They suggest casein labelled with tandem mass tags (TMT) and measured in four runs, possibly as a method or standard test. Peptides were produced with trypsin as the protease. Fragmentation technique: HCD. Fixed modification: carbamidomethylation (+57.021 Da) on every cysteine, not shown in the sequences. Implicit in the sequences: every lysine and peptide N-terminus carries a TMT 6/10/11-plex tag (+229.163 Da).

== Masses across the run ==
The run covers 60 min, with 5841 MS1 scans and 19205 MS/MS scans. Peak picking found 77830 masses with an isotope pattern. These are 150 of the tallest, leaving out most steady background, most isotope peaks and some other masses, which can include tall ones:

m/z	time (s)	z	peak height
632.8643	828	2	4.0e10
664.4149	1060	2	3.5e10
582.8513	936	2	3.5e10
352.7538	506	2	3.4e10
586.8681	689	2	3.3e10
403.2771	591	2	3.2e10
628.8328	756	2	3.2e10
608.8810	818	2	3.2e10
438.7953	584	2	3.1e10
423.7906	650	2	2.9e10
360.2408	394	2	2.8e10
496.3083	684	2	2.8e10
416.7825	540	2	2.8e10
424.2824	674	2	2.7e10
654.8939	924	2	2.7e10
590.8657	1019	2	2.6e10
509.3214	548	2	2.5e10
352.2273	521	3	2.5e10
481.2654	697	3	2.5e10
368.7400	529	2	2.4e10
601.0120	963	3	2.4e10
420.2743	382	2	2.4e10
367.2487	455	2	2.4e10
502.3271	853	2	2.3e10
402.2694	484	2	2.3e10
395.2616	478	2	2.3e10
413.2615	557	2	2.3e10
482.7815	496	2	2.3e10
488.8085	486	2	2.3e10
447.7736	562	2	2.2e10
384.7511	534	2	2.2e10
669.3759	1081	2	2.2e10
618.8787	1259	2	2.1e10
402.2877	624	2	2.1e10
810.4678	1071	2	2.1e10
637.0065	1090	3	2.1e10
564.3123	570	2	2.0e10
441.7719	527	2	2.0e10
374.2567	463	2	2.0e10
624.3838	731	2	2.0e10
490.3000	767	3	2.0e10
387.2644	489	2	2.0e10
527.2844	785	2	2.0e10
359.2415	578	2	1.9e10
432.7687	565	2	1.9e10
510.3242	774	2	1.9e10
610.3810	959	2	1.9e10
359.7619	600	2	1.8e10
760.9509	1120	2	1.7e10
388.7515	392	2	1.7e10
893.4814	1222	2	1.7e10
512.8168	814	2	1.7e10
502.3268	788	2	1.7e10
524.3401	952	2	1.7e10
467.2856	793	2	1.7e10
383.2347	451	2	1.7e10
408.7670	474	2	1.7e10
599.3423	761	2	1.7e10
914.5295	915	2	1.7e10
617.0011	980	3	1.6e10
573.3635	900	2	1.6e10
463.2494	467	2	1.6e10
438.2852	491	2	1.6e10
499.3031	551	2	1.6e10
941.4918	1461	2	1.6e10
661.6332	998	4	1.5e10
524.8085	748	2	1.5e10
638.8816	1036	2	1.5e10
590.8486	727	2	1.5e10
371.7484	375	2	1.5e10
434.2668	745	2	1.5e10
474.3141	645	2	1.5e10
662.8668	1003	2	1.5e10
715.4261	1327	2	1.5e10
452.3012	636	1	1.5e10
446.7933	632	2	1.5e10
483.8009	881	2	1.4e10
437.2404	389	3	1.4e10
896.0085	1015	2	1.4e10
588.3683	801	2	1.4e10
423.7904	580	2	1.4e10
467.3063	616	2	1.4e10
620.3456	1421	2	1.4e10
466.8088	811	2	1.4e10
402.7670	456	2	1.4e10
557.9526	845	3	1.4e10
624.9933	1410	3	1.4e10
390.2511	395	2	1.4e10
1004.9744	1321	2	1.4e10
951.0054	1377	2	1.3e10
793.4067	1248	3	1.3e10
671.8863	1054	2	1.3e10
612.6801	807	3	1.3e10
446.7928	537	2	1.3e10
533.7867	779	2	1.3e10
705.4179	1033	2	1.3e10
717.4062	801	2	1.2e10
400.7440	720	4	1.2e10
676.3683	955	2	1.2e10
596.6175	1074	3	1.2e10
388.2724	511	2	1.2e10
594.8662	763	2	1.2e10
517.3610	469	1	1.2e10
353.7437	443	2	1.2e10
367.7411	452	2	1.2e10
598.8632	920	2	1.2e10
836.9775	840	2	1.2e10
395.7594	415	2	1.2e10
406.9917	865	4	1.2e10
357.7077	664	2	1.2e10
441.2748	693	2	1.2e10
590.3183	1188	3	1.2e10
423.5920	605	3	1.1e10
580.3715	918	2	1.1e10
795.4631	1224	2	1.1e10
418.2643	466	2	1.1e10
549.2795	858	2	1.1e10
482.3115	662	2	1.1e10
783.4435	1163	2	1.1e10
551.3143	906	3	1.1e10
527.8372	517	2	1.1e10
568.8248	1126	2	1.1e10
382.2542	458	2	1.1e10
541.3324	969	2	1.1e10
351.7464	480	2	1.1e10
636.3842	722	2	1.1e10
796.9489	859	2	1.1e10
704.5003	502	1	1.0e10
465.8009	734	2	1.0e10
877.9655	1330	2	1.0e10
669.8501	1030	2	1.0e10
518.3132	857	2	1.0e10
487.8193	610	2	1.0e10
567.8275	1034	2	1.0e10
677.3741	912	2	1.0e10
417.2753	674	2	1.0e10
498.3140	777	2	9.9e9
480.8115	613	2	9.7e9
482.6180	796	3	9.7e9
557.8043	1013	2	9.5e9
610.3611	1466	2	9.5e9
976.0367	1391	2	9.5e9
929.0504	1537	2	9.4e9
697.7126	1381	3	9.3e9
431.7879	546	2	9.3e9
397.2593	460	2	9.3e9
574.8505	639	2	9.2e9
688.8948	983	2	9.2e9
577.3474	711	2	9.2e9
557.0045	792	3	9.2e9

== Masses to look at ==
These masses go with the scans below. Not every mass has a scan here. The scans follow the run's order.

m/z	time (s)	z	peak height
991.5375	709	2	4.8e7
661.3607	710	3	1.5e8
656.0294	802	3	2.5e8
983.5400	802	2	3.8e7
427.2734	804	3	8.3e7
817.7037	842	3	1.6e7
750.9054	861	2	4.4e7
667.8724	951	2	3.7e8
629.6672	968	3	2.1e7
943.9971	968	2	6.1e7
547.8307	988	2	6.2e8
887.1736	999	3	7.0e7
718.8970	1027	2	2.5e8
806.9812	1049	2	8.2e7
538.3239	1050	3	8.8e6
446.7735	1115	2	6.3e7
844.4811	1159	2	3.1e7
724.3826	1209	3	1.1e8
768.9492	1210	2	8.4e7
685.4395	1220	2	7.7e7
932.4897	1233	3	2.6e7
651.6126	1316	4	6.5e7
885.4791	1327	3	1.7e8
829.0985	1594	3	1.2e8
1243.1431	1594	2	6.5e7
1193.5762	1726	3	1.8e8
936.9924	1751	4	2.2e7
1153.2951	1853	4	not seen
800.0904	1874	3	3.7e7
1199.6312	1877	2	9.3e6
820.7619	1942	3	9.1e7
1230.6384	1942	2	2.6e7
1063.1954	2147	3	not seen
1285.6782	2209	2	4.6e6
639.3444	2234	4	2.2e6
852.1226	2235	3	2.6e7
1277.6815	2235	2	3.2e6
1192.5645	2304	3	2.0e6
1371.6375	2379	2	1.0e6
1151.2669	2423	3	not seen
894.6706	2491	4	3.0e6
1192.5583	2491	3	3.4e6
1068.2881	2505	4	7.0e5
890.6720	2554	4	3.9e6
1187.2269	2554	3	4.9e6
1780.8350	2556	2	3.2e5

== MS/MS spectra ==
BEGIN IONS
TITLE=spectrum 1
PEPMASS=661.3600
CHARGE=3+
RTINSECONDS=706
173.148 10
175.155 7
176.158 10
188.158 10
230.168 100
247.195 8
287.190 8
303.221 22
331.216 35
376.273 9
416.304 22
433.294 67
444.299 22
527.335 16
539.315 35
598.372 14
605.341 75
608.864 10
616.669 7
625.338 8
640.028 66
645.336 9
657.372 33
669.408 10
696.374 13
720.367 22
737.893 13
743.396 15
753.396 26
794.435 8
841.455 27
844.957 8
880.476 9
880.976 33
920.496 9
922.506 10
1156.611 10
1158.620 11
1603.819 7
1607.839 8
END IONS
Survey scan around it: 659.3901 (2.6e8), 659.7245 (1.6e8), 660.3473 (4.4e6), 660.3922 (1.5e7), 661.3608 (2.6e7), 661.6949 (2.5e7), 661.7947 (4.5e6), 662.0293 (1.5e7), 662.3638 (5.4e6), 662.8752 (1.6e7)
Candidate sequences:
* TLM(ox)AAGDKDGDGK (prob. 99%)
Ion assignments:
376.273 y1
433.294 y2
605.341 y4
720.367 y5
539.315 y6 2+
625.338 y8 2+
696.374 y10 2+
331.216 b1
444.299 b2
527.335 b3-CH4SO
598.372 b4-CH4SO
669.408 b5-CH4SO
841.455 b7-CH4SO
303.221 a1
416.304 a2
640.028 parent-CH4SO 3+
645.336 internal GDKD
230.168 cleaved tag

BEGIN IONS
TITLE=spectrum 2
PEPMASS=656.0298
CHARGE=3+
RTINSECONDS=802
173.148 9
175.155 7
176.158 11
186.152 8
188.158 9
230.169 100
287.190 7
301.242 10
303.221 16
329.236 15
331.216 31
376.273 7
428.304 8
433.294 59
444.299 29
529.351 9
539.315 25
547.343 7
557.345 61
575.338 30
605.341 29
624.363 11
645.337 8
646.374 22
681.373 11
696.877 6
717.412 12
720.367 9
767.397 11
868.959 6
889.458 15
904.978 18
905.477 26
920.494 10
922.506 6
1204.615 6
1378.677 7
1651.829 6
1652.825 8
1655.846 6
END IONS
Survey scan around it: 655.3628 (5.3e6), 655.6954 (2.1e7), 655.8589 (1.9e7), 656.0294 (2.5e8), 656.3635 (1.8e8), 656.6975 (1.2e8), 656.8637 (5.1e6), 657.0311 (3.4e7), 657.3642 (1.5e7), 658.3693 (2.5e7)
Against scan 1, the neutral mass is about 15.99 Da lighter. Shared peaks include that scan's b1, b2, y1, y2, y4, y5 and y6 2+.
Candidate sequences:
* TLMAAGDKDGDGK (prob. 99%)
Ion assignments:
376.273 y1
433.294 y2
605.341 y4
720.367 y5
539.315 y6 2+
331.216 b1
444.299 b2
575.338 b3
646.374 b4
717.412 b5
889.458 b7
681.373 b9 2+
767.397 b11 2+
303.221 a1
547.343 a3
645.337 internal GDKD
230.169 cleaved tag

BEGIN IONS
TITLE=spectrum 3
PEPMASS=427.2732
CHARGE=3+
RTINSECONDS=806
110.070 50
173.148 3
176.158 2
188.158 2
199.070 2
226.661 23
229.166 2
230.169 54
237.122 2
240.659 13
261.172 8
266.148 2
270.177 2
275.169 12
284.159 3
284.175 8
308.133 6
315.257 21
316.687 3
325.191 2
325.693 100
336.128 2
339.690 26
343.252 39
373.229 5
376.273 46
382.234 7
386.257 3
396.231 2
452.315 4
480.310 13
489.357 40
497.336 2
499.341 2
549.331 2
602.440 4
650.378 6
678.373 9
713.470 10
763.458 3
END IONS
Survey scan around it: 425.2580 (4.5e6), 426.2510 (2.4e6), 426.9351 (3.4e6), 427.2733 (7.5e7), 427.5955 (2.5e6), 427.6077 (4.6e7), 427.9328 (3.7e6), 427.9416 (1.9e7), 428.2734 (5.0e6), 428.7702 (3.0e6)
Candidate sequences:
* IHSE(-h2o)ILK (prob. 60%)
* IHS(-h2o)EILK (prob. 30%)
Same sequence; the site is what is uncertain.
Ion assignments for the leading candidate:
376.273 y1
489.357 y2
602.440 y3
713.470 y4
343.252 b1
480.310 b2
240.659 b2 2+
284.175 b3 2+
678.373 b4
339.690 b4 2+
396.231 b5 2+
549.331 b3-H2O
275.169 b3-H2O 2+
315.257 a1
452.315 a2
650.378 a4
199.070 internal SE(-h2o)
336.128 internal HSE(-h2o)
110.070 imm(H)
230.169 cleaved tag

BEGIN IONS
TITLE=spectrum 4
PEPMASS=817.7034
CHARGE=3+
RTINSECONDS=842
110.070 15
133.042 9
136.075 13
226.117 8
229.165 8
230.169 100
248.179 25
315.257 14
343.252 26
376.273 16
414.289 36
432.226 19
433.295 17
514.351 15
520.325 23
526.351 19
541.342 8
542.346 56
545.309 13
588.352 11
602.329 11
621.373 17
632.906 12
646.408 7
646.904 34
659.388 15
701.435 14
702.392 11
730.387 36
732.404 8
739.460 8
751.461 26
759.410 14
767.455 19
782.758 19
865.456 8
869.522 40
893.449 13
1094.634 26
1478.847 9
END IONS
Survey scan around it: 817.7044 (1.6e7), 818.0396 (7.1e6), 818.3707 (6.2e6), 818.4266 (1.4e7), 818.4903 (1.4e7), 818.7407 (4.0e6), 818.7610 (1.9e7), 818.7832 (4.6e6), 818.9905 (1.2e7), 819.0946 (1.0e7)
Candidate sequences:
* SDIGQYTCDCGTDQTSGK (prob. 99%)
Ion assignments:
376.273 y1
433.295 y2
520.325 y3
621.373 y4
432.226 b2
545.309 b3
602.329 b4
730.387 b5
893.449 b6
732.404 y5-NH3
702.392 a5
865.456 a6
133.042 imm(C(cam))
136.075 imm(Y)
230.169 cleaved tag

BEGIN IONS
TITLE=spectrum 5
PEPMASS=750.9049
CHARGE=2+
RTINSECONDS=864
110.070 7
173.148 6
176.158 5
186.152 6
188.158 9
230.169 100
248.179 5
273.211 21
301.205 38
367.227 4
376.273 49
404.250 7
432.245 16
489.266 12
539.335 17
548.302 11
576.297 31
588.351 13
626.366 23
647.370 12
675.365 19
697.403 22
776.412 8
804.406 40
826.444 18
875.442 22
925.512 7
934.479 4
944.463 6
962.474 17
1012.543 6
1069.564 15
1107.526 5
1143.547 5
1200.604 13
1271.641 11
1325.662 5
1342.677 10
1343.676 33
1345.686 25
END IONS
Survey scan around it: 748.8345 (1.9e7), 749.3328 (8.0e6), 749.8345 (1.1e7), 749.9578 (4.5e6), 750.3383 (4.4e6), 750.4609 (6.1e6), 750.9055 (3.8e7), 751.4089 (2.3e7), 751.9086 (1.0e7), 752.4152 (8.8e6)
Candidate sequences:
* AMGSVEASYK (prob. 99%)
Ion assignments:
376.273 y1
539.335 y2
626.366 y3
697.403 y4
826.444 y5
925.512 y6
1012.543 y7
1069.564 y8
1200.604 y9
301.205 b1
432.245 b2
489.266 b3
576.297 b4
675.365 b5
804.406 b6
875.442 b7
962.474 b8
944.463 b8-H2O
1107.526 b9-H2O
273.211 a1
404.250 a2
548.302 a4
647.370 a5
776.412 a6
934.479 a8
230.169 cleaved tag

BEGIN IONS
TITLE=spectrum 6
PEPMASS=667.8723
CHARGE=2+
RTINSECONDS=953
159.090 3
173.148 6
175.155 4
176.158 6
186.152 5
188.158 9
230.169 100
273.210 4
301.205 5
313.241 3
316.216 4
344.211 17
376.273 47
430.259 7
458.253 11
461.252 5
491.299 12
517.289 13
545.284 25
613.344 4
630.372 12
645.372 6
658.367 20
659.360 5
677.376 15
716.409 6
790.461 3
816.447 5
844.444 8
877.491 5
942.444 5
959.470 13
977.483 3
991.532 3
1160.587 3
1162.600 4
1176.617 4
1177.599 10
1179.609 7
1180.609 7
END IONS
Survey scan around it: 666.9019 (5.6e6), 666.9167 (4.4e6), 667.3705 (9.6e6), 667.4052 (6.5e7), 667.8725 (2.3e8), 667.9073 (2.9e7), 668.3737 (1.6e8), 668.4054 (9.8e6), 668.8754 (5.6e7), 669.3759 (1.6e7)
Candidate sequences:
* NNSLWDK (prob. 99%)
Ion assignments:
376.273 y1
491.299 y2
677.376 y3
790.461 y4
877.491 y5
991.532 y6
344.211 b1
458.253 b2
545.284 b3
658.367 b4
844.444 b5
959.470 b6
942.444 b6-NH3
316.216 a1
430.259 a2
517.289 a3
630.372 a4
816.447 a5
659.360 parent-NH3 2+
159.090 imm(W)
230.169 cleaved tag

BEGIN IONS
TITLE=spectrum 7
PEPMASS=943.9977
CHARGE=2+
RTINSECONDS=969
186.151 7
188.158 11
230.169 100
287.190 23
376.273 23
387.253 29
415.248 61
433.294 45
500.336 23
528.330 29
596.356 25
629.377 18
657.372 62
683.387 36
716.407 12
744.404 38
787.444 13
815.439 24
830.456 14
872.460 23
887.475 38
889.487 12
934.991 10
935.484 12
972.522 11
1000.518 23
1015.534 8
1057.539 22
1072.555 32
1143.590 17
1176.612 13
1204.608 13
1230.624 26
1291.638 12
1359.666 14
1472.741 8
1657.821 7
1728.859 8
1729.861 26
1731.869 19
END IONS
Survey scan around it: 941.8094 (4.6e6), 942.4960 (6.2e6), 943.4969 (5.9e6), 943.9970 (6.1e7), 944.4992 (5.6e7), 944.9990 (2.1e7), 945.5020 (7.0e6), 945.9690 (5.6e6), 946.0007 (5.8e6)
Candidate sequences:
* GQLESAGQGFSYGK (prob. 99%)
Ion assignments:
376.273 y1
433.294 y2
596.356 y3
683.387 y4
830.456 y5
887.475 y6
1015.534 y7
1072.555 y8
1143.590 y9
1230.624 y10
1359.666 y11
1472.741 y12
287.190 b1
415.248 b2
528.330 b3
657.372 b4
744.404 b5
815.439 b6
872.460 b7
1000.518 b8
1057.539 b9
1204.608 b10
1291.638 b11
387.253 a2
500.336 a3
629.377 a4
716.407 a5
787.444 a6
972.522 a8
1176.612 a10
934.991 parent-H2O 2+
935.484 parent-NH3 2+
230.169 cleaved tag

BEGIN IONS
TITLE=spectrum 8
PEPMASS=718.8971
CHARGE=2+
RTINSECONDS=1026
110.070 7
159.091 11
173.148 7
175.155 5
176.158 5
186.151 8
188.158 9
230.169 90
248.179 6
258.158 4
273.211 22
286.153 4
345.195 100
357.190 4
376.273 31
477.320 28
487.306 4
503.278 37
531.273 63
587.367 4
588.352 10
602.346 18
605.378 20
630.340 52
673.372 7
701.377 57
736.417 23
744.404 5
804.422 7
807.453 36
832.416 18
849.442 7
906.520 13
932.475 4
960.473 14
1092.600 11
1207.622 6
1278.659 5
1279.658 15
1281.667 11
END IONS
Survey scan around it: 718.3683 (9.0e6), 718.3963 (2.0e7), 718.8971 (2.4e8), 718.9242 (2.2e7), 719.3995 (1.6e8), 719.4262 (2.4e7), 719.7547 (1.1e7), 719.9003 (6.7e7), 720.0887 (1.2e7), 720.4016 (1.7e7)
Candidate sequences:
* DWVAMQTK (prob. 99%)
Ion assignments:
376.273 y1
477.320 y2
605.378 y3
736.417 y4
807.453 y5
906.520 y6
1092.600 y7
345.195 b1
531.273 b2
630.340 b3
701.377 b4
832.416 b5
960.473 b6
587.367 y3-H2O
588.352 y3-NH3
503.278 a2
602.346 a3
804.422 a5
932.475 a6
258.158 internal WV-CO
286.153 internal WV
357.190 internal WVA
159.091 imm(W)
230.169 cleaved tag

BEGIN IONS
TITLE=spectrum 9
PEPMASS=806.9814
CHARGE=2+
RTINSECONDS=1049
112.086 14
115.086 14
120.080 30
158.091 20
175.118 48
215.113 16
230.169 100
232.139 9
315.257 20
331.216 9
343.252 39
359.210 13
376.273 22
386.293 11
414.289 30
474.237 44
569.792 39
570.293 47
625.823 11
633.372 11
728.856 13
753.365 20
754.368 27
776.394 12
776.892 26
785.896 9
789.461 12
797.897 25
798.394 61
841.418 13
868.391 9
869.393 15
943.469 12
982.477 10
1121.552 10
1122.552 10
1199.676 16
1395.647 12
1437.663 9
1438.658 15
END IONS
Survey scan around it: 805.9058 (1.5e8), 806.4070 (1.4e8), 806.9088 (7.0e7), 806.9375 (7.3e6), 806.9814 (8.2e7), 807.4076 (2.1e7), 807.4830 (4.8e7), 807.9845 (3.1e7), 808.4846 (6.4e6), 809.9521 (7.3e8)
Candidate sequences:
* LAPLAEGVQEK (prob. 99%)
Ion assignments:
376.273 y1
633.372 y3
789.461 y5
1199.676 y9
343.252 b1
414.289 b2
315.257 a1
386.293 a2
230.169 cleaved tag

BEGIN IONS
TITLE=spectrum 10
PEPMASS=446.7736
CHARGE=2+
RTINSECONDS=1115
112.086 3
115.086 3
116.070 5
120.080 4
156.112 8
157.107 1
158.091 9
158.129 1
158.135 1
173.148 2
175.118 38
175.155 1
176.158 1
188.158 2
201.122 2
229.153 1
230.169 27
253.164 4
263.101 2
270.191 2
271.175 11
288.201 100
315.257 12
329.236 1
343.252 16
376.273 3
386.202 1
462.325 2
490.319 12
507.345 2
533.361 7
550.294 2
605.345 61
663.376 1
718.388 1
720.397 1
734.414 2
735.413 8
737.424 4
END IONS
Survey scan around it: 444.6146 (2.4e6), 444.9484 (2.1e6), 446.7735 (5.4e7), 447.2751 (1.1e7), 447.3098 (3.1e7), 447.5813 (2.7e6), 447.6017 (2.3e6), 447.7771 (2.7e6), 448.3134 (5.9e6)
Candidate sequences: no peptide assigned

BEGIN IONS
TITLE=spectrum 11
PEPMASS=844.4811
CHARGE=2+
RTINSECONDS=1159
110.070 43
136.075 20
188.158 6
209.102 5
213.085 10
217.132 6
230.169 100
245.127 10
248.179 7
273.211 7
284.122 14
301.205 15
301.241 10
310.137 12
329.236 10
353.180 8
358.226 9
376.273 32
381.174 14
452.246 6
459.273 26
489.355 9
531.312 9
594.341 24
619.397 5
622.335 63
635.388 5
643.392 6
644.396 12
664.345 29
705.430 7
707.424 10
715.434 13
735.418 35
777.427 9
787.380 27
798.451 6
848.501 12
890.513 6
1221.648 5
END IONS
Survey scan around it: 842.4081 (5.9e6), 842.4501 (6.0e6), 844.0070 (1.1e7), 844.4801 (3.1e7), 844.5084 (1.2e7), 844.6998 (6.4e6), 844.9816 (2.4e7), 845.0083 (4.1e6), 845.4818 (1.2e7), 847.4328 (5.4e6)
Candidate sequences:
* VYGDIIYTSAK (prob. 99%)
Ion assignments:
376.273 y1
635.388 y4
798.451 y5
329.236 b1
664.345 b4
777.427 b5
890.513 b6
531.312 b3-H2O
301.241 a1
136.075 imm(Y)
230.169 cleaved tag

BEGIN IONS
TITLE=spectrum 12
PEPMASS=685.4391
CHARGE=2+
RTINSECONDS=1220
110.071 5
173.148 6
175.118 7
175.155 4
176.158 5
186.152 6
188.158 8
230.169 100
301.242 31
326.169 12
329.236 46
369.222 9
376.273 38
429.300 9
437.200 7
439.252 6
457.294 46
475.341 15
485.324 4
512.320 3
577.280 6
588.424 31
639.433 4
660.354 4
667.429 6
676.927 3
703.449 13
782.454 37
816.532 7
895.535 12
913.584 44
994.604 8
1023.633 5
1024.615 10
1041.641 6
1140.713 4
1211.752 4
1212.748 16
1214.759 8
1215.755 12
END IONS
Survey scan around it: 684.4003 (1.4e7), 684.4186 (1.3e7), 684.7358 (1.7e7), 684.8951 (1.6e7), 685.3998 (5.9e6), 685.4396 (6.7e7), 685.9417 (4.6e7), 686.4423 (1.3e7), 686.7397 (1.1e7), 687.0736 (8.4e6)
Candidate sequences:
* VQPLDLVK (prob. 99%)
Ion assignments:
376.273 y1
475.341 y2
588.424 y3
703.449 y4
816.532 y5
913.584 y6
1041.641 y7
329.236 b1
457.294 b2
667.429 b4
782.454 b5
895.535 b6
994.604 b7
1023.633 y7-H2O
1024.615 y7-NH3
512.320 y7-H2O 2+
301.242 a1
429.300 a2
639.433 a4
676.927 parent-NH3 2+
326.169 internal PLD
439.252 internal PLDL
230.169 cleaved tag

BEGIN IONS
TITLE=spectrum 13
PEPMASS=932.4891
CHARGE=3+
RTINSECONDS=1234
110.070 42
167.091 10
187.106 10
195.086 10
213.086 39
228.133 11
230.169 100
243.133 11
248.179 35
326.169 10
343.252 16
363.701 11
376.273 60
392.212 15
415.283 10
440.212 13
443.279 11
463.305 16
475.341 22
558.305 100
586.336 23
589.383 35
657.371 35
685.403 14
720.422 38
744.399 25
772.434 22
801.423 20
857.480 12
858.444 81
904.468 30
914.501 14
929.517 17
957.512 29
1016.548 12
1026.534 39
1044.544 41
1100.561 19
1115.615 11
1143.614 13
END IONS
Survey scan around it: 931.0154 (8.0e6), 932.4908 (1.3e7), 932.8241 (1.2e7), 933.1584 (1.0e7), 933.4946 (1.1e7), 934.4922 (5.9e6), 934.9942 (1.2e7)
Candidate sequences:
* GGVDVSGGVSVPDINLGEGHMNVK (prob. 99%)
Ion assignments:
376.273 y1
475.341 y2
589.383 y3
720.422 y4
857.480 y5
914.501 y6
1100.561 y8
1026.534 y18 2+
443.279 b3
558.305 b4
657.371 b5
744.399 b6
801.423 b7
858.444 b8
957.512 b9
1044.544 b10
1143.614 b11
415.283 a3
929.517 a9
1016.548 a10
1115.615 a11
167.091 internal GH-CO
187.106 internal VS
195.086 internal GH
213.086 internal PD
228.133 internal IN
326.169 internal PDI
440.212 internal PDIN
110.070 imm(H)
230.169 cleaved tag

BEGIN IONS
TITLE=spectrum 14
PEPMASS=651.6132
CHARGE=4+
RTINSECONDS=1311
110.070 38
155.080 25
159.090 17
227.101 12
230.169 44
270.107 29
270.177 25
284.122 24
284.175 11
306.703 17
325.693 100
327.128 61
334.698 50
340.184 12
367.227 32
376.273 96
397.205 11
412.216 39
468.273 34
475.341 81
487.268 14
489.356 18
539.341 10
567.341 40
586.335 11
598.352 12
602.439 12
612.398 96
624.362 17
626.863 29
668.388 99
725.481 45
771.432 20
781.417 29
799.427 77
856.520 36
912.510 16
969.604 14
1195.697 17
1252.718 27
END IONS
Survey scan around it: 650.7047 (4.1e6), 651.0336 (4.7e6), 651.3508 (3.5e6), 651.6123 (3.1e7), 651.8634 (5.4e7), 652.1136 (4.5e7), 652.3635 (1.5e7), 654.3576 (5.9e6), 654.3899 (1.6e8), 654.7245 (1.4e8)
Candidate sequences:
* HTVTMIPGDGIGPELMLHVK (prob. 99%)
Ion assignments:
376.273 y1
475.341 y2
612.398 y3
306.703 y3 2+
725.481 y4
856.520 y5
969.604 y6
1195.697 y8
598.352 y8 2+
1252.718 y9
626.863 y9 2+
367.227 b1
468.273 b2
567.341 b3
284.175 b3 2+
668.388 b4
334.698 b4 2+
799.427 b5
912.510 b6
325.693 b4-H2O 2+
781.417 b5-H2O
539.341 a3
771.432 a5
155.080 internal PG
227.101 internal PE
270.107 internal PGD
284.122 internal GPE
327.128 internal PGDG
340.184 internal PEL
397.205 internal IGPE
110.070 imm(H)
230.169 cleaved tag

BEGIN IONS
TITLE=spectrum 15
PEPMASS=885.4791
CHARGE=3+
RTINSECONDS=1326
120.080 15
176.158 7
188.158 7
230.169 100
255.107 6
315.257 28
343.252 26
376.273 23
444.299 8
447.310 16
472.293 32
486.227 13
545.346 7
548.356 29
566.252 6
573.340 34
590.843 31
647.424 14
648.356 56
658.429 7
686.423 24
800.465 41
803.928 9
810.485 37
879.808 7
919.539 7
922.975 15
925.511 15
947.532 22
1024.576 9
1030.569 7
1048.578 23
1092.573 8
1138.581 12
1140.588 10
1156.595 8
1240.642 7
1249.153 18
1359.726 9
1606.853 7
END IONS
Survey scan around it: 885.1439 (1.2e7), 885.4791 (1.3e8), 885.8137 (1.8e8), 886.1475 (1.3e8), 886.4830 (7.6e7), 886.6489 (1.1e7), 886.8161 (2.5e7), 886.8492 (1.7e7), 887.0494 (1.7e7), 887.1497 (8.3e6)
Candidate sequences:
* IETLNFTPVDDRVDYVTAK (prob. 99%)
Ion assignments:
376.273 y1
447.310 y2
548.356 y3
647.424 y4
810.485 y5
925.511 y6
1024.576 y7
590.843 y8 2+
648.356 y9 2+
1606.853 y12
803.928 y12 2+
1156.595 y18 2+
343.252 b1
472.293 b2
573.340 b3
686.423 b4
800.465 b5
947.532 b6
1048.578 b7
1359.726 b10
922.975 b14 2+
1030.569 b7-H2O
315.257 a1
444.299 a2
545.346 a3
658.429 a4
919.539 a6
879.808 parent-NH3 3+
486.227 internal VDDR
120.080 imm(F)
230.169 cleaved tag

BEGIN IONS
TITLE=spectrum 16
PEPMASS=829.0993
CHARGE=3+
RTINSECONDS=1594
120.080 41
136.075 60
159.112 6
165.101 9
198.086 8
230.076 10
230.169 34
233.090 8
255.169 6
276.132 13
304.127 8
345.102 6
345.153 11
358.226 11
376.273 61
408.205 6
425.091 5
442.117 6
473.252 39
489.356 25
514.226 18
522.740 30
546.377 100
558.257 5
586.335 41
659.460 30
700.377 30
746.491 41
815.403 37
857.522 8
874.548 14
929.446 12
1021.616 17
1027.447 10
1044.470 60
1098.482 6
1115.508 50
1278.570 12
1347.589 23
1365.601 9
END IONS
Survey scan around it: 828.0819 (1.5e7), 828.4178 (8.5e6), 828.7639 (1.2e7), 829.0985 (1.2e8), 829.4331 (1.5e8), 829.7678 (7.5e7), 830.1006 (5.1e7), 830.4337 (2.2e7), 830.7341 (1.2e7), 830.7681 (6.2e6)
Candidate sequences:
* QDLNDNDAYSVFQSIGLK (prob. 99%)
Ion assignments:
376.273 y1
489.356 y2
546.377 y3
659.460 y4
746.491 y5
874.548 y6
1021.616 y7
358.226 b1
473.252 b2
586.335 b3
700.377 b4
815.403 b5
929.446 b6
1044.470 b7
1115.508 b8
1278.570 b9
1365.601 b10
857.522 y6-NH3
1027.447 b7-NH3
1098.482 b8-NH3
1347.589 b10-H2O
230.076 internal ND
276.132 internal FQ
345.102 internal DND
120.080 imm(F)
136.075 imm(Y)
230.169 cleaved tag

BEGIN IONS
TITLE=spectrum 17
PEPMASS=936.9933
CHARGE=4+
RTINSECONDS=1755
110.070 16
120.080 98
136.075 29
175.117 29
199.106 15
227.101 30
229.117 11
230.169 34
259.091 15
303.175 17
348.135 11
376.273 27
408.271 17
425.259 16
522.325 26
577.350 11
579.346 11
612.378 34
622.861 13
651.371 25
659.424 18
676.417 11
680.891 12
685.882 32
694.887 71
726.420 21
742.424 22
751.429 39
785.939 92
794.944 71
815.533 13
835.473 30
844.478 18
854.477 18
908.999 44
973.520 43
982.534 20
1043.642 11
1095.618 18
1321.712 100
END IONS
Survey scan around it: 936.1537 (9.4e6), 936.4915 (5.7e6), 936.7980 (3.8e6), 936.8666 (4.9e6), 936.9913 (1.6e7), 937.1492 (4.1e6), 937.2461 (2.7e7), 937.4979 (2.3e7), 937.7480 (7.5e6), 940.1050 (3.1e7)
Candidate sequences:
* KLDLDNSGSLSVEEFMSLPELQQNPLVQR (prob. 99%)
Ion assignments:
175.117 y1
303.175 y2
612.378 y5
726.420 y6
854.477 y7
982.534 y8
1095.618 y9
1321.712 y11
815.533 b3
408.271 b3 2+
1043.642 b5
522.325 b5 2+
579.346 b6 2+
622.861 b7 2+
651.371 b8 2+
694.887 b9 2+
751.429 b10 2+
794.944 b11 2+
844.478 b12 2+
908.999 b13 2+
973.520 b14 2+
685.882 b9-H2O 2+
742.424 b10-H2O 2+
785.939 b11-H2O 2+
835.473 b12-H2O 2+
199.106 internal PE-CO
227.101 internal PE
229.117 internal LD
259.091 internal EE
120.080 imm(F)
230.169 cleaved tag

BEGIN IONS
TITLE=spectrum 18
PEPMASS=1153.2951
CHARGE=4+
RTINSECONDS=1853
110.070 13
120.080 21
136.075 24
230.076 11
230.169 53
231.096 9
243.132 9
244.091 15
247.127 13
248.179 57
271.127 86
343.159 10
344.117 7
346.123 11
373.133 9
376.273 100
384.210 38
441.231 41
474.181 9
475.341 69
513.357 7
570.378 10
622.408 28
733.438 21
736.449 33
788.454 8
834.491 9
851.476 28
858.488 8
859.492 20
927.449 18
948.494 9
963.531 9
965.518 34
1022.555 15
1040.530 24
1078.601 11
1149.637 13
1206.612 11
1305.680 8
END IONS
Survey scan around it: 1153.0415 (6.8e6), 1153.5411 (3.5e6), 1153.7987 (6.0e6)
Candidate sequences: no peptide assigned

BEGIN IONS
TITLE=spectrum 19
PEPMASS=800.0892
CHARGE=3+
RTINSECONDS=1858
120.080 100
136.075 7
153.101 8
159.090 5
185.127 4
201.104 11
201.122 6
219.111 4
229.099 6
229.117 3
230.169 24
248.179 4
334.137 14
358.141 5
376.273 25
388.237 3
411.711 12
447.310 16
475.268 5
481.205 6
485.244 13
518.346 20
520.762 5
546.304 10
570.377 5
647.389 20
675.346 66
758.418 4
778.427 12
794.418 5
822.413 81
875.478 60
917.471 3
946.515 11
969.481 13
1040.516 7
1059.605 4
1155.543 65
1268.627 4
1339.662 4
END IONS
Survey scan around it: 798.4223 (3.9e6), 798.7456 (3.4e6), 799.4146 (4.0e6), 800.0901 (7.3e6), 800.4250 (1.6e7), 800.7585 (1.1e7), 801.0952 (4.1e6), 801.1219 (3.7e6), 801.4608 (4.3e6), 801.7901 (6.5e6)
Candidate sequences:
* SASAEFFADIALAPMEAAK (prob. 99%)
Ion assignments:
376.273 y1
447.310 y2
518.346 y3
647.389 y4
778.427 y5
875.478 y6
946.515 y7
1059.605 y8
388.237 b2
475.268 b3
546.304 b4
675.346 b5
822.413 b6
969.481 b7
1040.516 b8
1155.543 b9
1268.627 b10
1339.662 b11
794.418 parent-NH3 3+
185.127 internal IA
201.104 internal PM-CO
201.122 internal DI-CO
219.111 internal FA
229.099 internal PM
229.117 internal DI
334.137 internal FAD
358.141 internal PME
481.205 internal FFAD
120.080 imm(F)
230.169 cleaved tag

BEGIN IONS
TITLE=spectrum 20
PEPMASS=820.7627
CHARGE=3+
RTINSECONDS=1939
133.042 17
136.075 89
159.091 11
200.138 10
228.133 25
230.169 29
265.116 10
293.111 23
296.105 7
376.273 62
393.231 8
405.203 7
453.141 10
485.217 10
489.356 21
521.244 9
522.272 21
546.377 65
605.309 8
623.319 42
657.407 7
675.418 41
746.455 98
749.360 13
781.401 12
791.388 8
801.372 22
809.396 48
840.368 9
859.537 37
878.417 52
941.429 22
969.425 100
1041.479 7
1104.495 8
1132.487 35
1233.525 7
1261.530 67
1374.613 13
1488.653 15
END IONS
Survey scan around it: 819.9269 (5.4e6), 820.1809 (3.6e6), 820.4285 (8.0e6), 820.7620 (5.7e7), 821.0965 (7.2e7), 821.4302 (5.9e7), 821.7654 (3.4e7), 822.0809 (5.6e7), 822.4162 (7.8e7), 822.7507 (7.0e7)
Candidate sequences:
* YETWCYELNLIAEGLK (prob. 99%)
Ion assignments:
376.273 y1
489.356 y2
546.377 y3
675.418 y4
746.455 y5
859.537 y6
393.231 b1
522.272 b2
623.319 b3
809.396 b4
969.425 b5
1132.487 b6
1261.530 b7
1374.613 b8
1488.653 b9
657.407 y4-H2O
605.309 b3-H2O
791.388 b4-H2O
781.401 a4
941.429 a5
1104.495 a6
200.138 internal LN-CO
228.133 internal LN
265.116 internal YE-CO
293.111 internal YE
453.141 internal CYE
133.042 imm(C(cam))
136.075 imm(Y)
159.091 imm(W)
230.169 cleaved tag

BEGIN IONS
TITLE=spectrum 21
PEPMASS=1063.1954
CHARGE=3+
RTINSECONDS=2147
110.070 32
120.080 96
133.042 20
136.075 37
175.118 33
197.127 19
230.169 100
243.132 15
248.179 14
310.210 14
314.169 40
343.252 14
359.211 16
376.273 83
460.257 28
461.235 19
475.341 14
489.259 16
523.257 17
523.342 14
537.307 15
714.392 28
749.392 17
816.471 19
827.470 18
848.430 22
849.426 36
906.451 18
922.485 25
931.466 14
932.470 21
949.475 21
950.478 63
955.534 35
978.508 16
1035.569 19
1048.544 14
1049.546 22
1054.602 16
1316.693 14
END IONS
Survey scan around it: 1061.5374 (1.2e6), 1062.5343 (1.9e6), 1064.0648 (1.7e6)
Candidate sequences:
* IQENIQVFDFQLSEEDMAAILSFNR at M+1 (prob. 65%)
* IQENLQVFDFQLSEEDMAAILSFNR at M+1 (prob. 20%)
Mass alone cannot separate the I and L versions.
Ion assignments for the leading candidate:
175.118 y1
523.257 y4
343.252 b1
714.392 b4
827.470 b5
955.534 b6
1054.602 b7
1316.693 b9
120.080 imm(F)
230.169 cleaved tag

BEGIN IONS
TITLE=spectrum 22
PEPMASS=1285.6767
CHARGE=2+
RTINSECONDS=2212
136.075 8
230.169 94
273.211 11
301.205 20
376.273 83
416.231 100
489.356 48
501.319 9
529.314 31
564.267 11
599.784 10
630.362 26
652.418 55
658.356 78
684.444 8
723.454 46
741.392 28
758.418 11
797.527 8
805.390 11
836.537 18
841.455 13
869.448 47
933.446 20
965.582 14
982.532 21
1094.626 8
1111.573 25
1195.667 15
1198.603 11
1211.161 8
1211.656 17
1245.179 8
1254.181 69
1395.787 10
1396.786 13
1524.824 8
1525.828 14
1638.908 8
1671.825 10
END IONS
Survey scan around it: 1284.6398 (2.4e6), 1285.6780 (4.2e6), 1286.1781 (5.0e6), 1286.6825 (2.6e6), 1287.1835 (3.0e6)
Candidate sequences:
* ADLEM(ox)QIESLTEELAYLK (prob. 99%)
Ion assignments:
376.273 y1
489.356 y2
652.418 y3
723.454 y4
836.537 y5
965.582 y6
1094.626 y7
1195.667 y8
1395.787 y10
1524.824 y11
301.205 b1
416.231 b2
529.314 b3
658.356 b4
805.390 b5
933.446 b6
741.392 b5-CH4SO
869.448 b6-CH4SO
982.532 b7-CH4SO
1111.573 b8-CH4SO
1198.603 b9-CH4SO
273.211 a1
501.319 a3
630.362 a4
136.075 imm(Y)
230.169 cleaved tag
1396.786 y10 isotope
1525.828 y11 isotope

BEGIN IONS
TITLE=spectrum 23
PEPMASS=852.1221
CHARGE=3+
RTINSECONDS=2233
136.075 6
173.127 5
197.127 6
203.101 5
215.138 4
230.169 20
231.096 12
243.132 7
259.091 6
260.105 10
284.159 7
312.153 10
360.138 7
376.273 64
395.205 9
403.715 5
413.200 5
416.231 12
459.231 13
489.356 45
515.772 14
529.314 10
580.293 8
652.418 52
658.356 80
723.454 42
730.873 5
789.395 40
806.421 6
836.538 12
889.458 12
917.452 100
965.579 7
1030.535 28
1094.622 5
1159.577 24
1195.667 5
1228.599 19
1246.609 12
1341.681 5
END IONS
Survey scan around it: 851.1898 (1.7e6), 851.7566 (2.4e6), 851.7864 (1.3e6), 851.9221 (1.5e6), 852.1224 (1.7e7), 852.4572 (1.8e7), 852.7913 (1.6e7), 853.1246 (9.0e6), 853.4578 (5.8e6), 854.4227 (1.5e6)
Compared with scan 22, this peptide measures about 15.99 Da lighter. Recurring here: scan 22's y1, y2, y3, y4, y5, y6, y7 and y8. Shifted by that mass: scan 22's b5 to 789.395, b6 to 917.452.
Candidate sequences:
* ADLEMQIESLTEELAYLK (prob. 99%)
Ion assignments:
376.273 y1
489.356 y2
652.418 y3
723.454 y4
836.538 y5
965.579 y6
1094.622 y7
1195.667 y8
416.231 b2
529.314 b3
658.356 b4
789.395 b5
917.452 b6
1030.535 b7
1159.577 b8
1246.609 b9
1228.599 b9-H2O
1341.681 b10-H2O
889.458 a6
197.127 internal LT-H2O
203.101 internal TE-CO
215.138 internal LT
231.096 internal TE
243.132 internal LE
259.091 internal EE
260.105 internal MQ
360.138 internal TEE
136.075 imm(Y)
230.169 cleaved tag

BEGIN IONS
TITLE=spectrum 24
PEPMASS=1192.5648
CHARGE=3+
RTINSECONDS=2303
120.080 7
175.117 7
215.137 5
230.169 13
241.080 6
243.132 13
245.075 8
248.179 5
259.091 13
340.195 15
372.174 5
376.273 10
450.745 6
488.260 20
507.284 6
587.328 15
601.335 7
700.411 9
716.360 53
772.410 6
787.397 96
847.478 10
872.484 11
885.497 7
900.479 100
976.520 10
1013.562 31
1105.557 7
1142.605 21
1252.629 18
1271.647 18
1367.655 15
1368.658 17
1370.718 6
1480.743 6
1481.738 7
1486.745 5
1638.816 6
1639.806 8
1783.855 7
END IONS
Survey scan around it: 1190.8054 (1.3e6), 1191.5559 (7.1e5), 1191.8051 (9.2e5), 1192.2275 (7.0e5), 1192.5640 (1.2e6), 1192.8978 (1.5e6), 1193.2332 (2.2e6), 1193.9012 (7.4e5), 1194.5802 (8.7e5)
Candidate sequences:
* EELDAIIEEVDEDGSGTIDFEEFLVM(ox)MVR (prob. 50%)
* EELDAIIEEVDEDGSGTIDFEEFLVMM(ox)VR (prob. 40%)
Same sequence; the site is what is uncertain.
Ion assignments for the leading candidate:
175.117 y1
601.335 b3
716.360 b4
787.397 b5
900.479 b6
1013.562 b7
1142.605 b8
1271.647 b9
1370.718 b10
488.260 y4-CH4SO
587.328 y5-CH4SO
700.411 y6-CH4SO
847.478 y7-CH4SO
976.520 y8-CH4SO
1105.557 y9-CH4SO
1252.629 y10-CH4SO
1367.655 y11-CH4SO
1480.743 y12-CH4SO
1638.816 y14-CH4SO
872.484 a6
215.137 internal TI
241.080 internal EE-H2O
243.132 internal EL
245.075 internal DE
259.091 internal EE
372.174 internal IEE
120.080 imm(F)
230.169 cleaved tag
1368.658 y11-CH4SO isotope
1481.738 y12-CH4SO isotope
1639.806 y14-CH4SO isotope

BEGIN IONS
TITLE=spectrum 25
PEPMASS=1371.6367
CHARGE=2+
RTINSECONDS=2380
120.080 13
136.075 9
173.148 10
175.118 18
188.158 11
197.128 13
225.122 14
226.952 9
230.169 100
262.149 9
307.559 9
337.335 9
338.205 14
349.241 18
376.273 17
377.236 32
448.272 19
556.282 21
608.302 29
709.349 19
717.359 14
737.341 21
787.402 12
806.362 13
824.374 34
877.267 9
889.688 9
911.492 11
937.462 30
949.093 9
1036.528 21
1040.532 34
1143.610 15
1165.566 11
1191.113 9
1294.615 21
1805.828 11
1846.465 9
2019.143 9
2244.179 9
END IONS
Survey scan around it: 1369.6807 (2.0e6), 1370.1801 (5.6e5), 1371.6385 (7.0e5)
Candidate sequences:
* FACESIVEEYEDELIEFFSR at M+1 (prob. 99%)
Ion assignments:
175.118 y1
262.149 y2
556.282 y4
911.492 y7
1040.532 y8
377.236 b1
448.272 b2
608.302 b3
737.341 b4
824.374 b5
937.462 b6
1036.528 b7
1165.566 b8
1294.615 b9
806.362 b5-H2O
349.241 a1
709.349 a4
120.080 imm(F)
136.075 imm(Y)
230.169 cleaved tag

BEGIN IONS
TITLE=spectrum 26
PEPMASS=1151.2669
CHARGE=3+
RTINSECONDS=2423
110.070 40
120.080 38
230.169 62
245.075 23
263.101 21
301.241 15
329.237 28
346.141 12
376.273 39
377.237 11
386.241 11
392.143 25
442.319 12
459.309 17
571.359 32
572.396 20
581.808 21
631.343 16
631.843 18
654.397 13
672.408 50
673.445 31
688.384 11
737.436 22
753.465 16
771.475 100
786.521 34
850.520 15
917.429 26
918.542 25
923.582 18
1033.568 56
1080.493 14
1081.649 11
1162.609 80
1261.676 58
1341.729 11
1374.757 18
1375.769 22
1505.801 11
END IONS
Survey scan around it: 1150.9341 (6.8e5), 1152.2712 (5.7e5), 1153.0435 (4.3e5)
Candidate sequences:
* VLETVFDEVIMVDVLDSGDSAHLTLM(ox)K at M+1 (prob. 99%)
Ion assignments:
376.273 y1
737.436 y4
850.520 y5
329.237 b1
442.319 b2
571.359 b3
672.408 b4
771.475 b5
918.542 b6
1033.568 b7
1162.609 b8
1261.676 b9
1374.757 b10
1505.801 b11
459.309 y2-CH4SO
572.396 y3-CH4SO
786.521 y5-CH4SO
923.582 y6-CH4SO
1081.649 y8-CH4SO
654.397 b4-H2O
753.465 b5-H2O
301.241 a1
245.075 internal DE
263.101 internal FD
346.141 internal MVD
392.143 internal FDE
110.070 imm(H)
120.080 imm(F)
230.169 cleaved tag
1375.769 b10 isotope

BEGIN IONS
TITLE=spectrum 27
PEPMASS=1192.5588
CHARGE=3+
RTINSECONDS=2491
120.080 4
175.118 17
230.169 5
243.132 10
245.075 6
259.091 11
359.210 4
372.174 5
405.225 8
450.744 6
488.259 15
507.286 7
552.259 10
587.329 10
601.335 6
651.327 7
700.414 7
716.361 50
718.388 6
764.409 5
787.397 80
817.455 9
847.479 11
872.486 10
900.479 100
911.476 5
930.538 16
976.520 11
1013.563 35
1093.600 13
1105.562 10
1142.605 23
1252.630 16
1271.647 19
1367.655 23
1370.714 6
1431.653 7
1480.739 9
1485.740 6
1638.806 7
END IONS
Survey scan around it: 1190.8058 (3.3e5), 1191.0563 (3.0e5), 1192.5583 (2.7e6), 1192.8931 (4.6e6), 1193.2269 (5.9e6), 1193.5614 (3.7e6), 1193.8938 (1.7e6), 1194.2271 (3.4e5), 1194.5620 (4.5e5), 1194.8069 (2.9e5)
Candidate sequences:
* EELDAIIEEVDEDGSGTIDFEEFLVM(ox)MVR (prob. 90%)
* EELDAIIEEVDEDGSGTIDFEEFLVMM(ox)VR (prob. 5%)
Same sequence; the site is what is uncertain.
Ion assignments for the leading candidate:
175.118 y1
405.225 y3
552.259 y4
651.327 y5
764.409 y6
911.476 y7
1431.653 y11
359.210 b1
601.335 b3
716.361 b4
787.397 b5
900.479 b6
1013.563 b7
1142.605 b8
1271.647 b9
1370.714 b10
1485.740 b11
488.259 y4-CH4SO
587.329 y5-CH4SO
700.414 y6-CH4SO
847.479 y7-CH4SO
976.520 y8-CH4SO
1105.562 y9-CH4SO
1252.630 y10-CH4SO
1367.655 y11-CH4SO
1480.739 y12-CH4SO
1638.806 y14-CH4SO
872.486 a6
243.132 internal EL
245.075 internal DE
259.091 internal EE
372.174 internal IEE
120.080 imm(F)
230.169 cleaved tag

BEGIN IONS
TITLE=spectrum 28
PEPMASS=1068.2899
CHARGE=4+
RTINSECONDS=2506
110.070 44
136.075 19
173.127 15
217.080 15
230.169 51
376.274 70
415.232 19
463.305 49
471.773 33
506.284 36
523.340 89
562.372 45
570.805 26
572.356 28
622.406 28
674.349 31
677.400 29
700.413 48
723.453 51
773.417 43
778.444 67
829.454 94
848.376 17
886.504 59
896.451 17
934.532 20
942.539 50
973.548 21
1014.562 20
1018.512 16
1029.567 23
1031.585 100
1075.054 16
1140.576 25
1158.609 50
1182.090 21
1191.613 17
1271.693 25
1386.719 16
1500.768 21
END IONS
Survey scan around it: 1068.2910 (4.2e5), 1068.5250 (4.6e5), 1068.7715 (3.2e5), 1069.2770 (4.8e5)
Candidate sequences:
* VGSVQELSELSETVLETLHDAMHETLCPGVTDVSK at M+1 (prob. 90%)
Ion assignments:
376.274 y1
463.305 y2
562.372 y3
677.400 y4
778.444 y5
934.532 y7
1031.585 y8
1191.613 y9
572.356 b4
700.413 b5
829.454 b6
942.539 b7
1029.567 b8
1158.609 b9
1271.693 b10
1014.562 y8-NH3
217.080 internal SE
110.070 imm(H)
230.169 cleaved tag

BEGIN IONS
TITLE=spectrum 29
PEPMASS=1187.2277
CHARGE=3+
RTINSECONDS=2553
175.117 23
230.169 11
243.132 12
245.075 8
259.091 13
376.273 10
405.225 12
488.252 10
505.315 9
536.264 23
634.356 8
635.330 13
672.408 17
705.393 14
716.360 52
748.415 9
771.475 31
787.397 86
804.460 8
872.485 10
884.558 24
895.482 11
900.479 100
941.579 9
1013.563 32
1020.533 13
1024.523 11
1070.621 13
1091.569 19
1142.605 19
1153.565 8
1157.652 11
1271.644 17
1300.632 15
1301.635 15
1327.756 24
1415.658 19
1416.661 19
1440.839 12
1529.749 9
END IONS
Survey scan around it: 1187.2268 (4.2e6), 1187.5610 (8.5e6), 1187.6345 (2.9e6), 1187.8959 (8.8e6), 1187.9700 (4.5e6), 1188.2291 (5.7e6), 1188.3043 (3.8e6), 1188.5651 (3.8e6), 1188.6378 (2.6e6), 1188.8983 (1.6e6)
Relative to scan 27, this peptide measures about 15.99 Da lighter. Shared peaks include that scan's b4, b5, b6, b7, b8, b9, y1 and y3. Shifted by that mass: scan 27's y4 to 536.264, y5 to 635.330, y6 to 748.415, y7 to 895.482, y11 to 1415.658.
Candidate sequences:
* EELDAIIEEVDEDGSGTIDFEEFLVMMVR (prob. 99%)
Ion assignments:
175.117 y1
405.225 y3
536.264 y4
635.330 y5
748.415 y6
895.482 y7
1024.523 y8
1153.565 y9
1300.632 y10
1415.658 y11
488.252 b2
716.360 b4
787.397 b5
900.479 b6
1013.563 b7
1142.605 b8
1271.644 b9
872.485 a6
243.132 internal EL
245.075 internal DE
259.091 internal EE
230.169 cleaved tag
1301.635 y10 isotope
1416.661 y11 isotope

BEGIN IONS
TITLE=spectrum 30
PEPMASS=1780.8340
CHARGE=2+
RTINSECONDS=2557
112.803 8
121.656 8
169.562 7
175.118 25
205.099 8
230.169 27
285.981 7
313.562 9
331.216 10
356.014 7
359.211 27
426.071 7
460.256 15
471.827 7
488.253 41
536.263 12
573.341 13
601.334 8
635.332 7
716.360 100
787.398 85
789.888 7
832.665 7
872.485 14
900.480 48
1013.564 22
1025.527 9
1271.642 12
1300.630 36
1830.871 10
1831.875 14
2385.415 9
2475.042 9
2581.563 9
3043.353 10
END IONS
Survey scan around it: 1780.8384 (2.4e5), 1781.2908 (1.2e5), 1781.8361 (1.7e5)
Candidate sequences:
* EELDAIIEEVDEDGSGTIDFEEFLVMMVR at M+1 (prob. 90%)
Ion assignments:
175.118 y1
536.263 y4
635.332 y5
1300.630 y10
1830.871 y16
359.211 b1
488.253 b2
601.334 b3
716.360 b4
787.398 b5
900.480 b6
1013.564 b7
1271.642 b9
331.216 a1
460.256 a2
573.341 a3
872.485 a6
230.169 cleaved tag
1831.875 y16 isotope

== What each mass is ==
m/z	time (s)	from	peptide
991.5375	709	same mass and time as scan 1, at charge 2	TLM(ox)AAGDKDGDGK
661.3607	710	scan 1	TLM(ox)AAGDKDGDGK
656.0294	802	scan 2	TLMAAGDKDGDGK
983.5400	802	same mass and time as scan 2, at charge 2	TLMAAGDKDGDGK
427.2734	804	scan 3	IHSE(-h2o)ILK (site uncertain)
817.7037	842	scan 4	SDIGQYTCDCGTDQTSGK
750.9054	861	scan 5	AMGSVEASYK
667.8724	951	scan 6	NNSLWDK
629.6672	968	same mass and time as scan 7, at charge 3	GQLESAGQGFSYGK
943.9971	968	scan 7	GQLESAGQGFSYGK
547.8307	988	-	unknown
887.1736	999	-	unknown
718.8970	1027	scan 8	DWVAMQTK
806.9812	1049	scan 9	LAPLAEGVQEK
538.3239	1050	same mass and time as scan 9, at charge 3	LAPLAEGVQEK
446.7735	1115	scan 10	unknown
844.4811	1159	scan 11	VYGDIIYTSAK
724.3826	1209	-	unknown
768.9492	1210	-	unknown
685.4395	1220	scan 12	VQPLDLVK
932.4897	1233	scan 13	GGVDVSGGVSVPDINLGEGHMNVK
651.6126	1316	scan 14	HTVTMIPGDGIGPELMLHVK
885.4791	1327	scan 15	IETLNFTPVDDRVDYVTAK
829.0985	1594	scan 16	QDLNDNDAYSVFQSIGLK
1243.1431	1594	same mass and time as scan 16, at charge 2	QDLNDNDAYSVFQSIGLK
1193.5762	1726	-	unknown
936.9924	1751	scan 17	KLDLDNSGSLSVEEFMSLPELQQNPLVQR
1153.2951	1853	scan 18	unknown
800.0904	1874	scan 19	SASAEFFADIALAPMEAAK
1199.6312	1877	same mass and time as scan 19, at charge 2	SASAEFFADIALAPMEAAK
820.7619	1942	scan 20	YETWCYELNLIAEGLK
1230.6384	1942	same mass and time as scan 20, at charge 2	YETWCYELNLIAEGLK
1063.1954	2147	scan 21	IQENIQVFDFQLSEEDMAAILSFNR at M+1 (I or L uncertain)
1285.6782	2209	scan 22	ADLEM(ox)QIESLTEELAYLK
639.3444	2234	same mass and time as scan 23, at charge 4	ADLEMQIESLTEELAYLK
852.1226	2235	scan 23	ADLEMQIESLTEELAYLK
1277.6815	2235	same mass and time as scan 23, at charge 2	ADLEMQIESLTEELAYLK
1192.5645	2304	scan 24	EELDAIIEEVDEDGSGTIDFEEFLVM(ox)MVR (site uncertain)
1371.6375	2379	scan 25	FACESIVEEYEDELIEFFSR at M+1
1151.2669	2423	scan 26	VLETVFDEVIMVDVLDSGDSAHLTLM(ox)K at M+1
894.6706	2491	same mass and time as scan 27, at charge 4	EELDAIIEEVDEDGSGTIDFEEFLVM(ox)MVR (site uncertain)
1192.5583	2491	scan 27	EELDAIIEEVDEDGSGTIDFEEFLVM(ox)MVR (site uncertain)
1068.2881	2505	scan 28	VGSVQELSELSETVLETLHDAMHETLCPGVTDVSK at M+1
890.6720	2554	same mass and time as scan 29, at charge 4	EELDAIIEEVDEDGSGTIDFEEFLVMMVR
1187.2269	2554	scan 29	EELDAIIEEVDEDGSGTIDFEEFLVMMVR
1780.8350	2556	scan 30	EELDAIIEEVDEDGSGTIDFEEFLVMMVR at M+1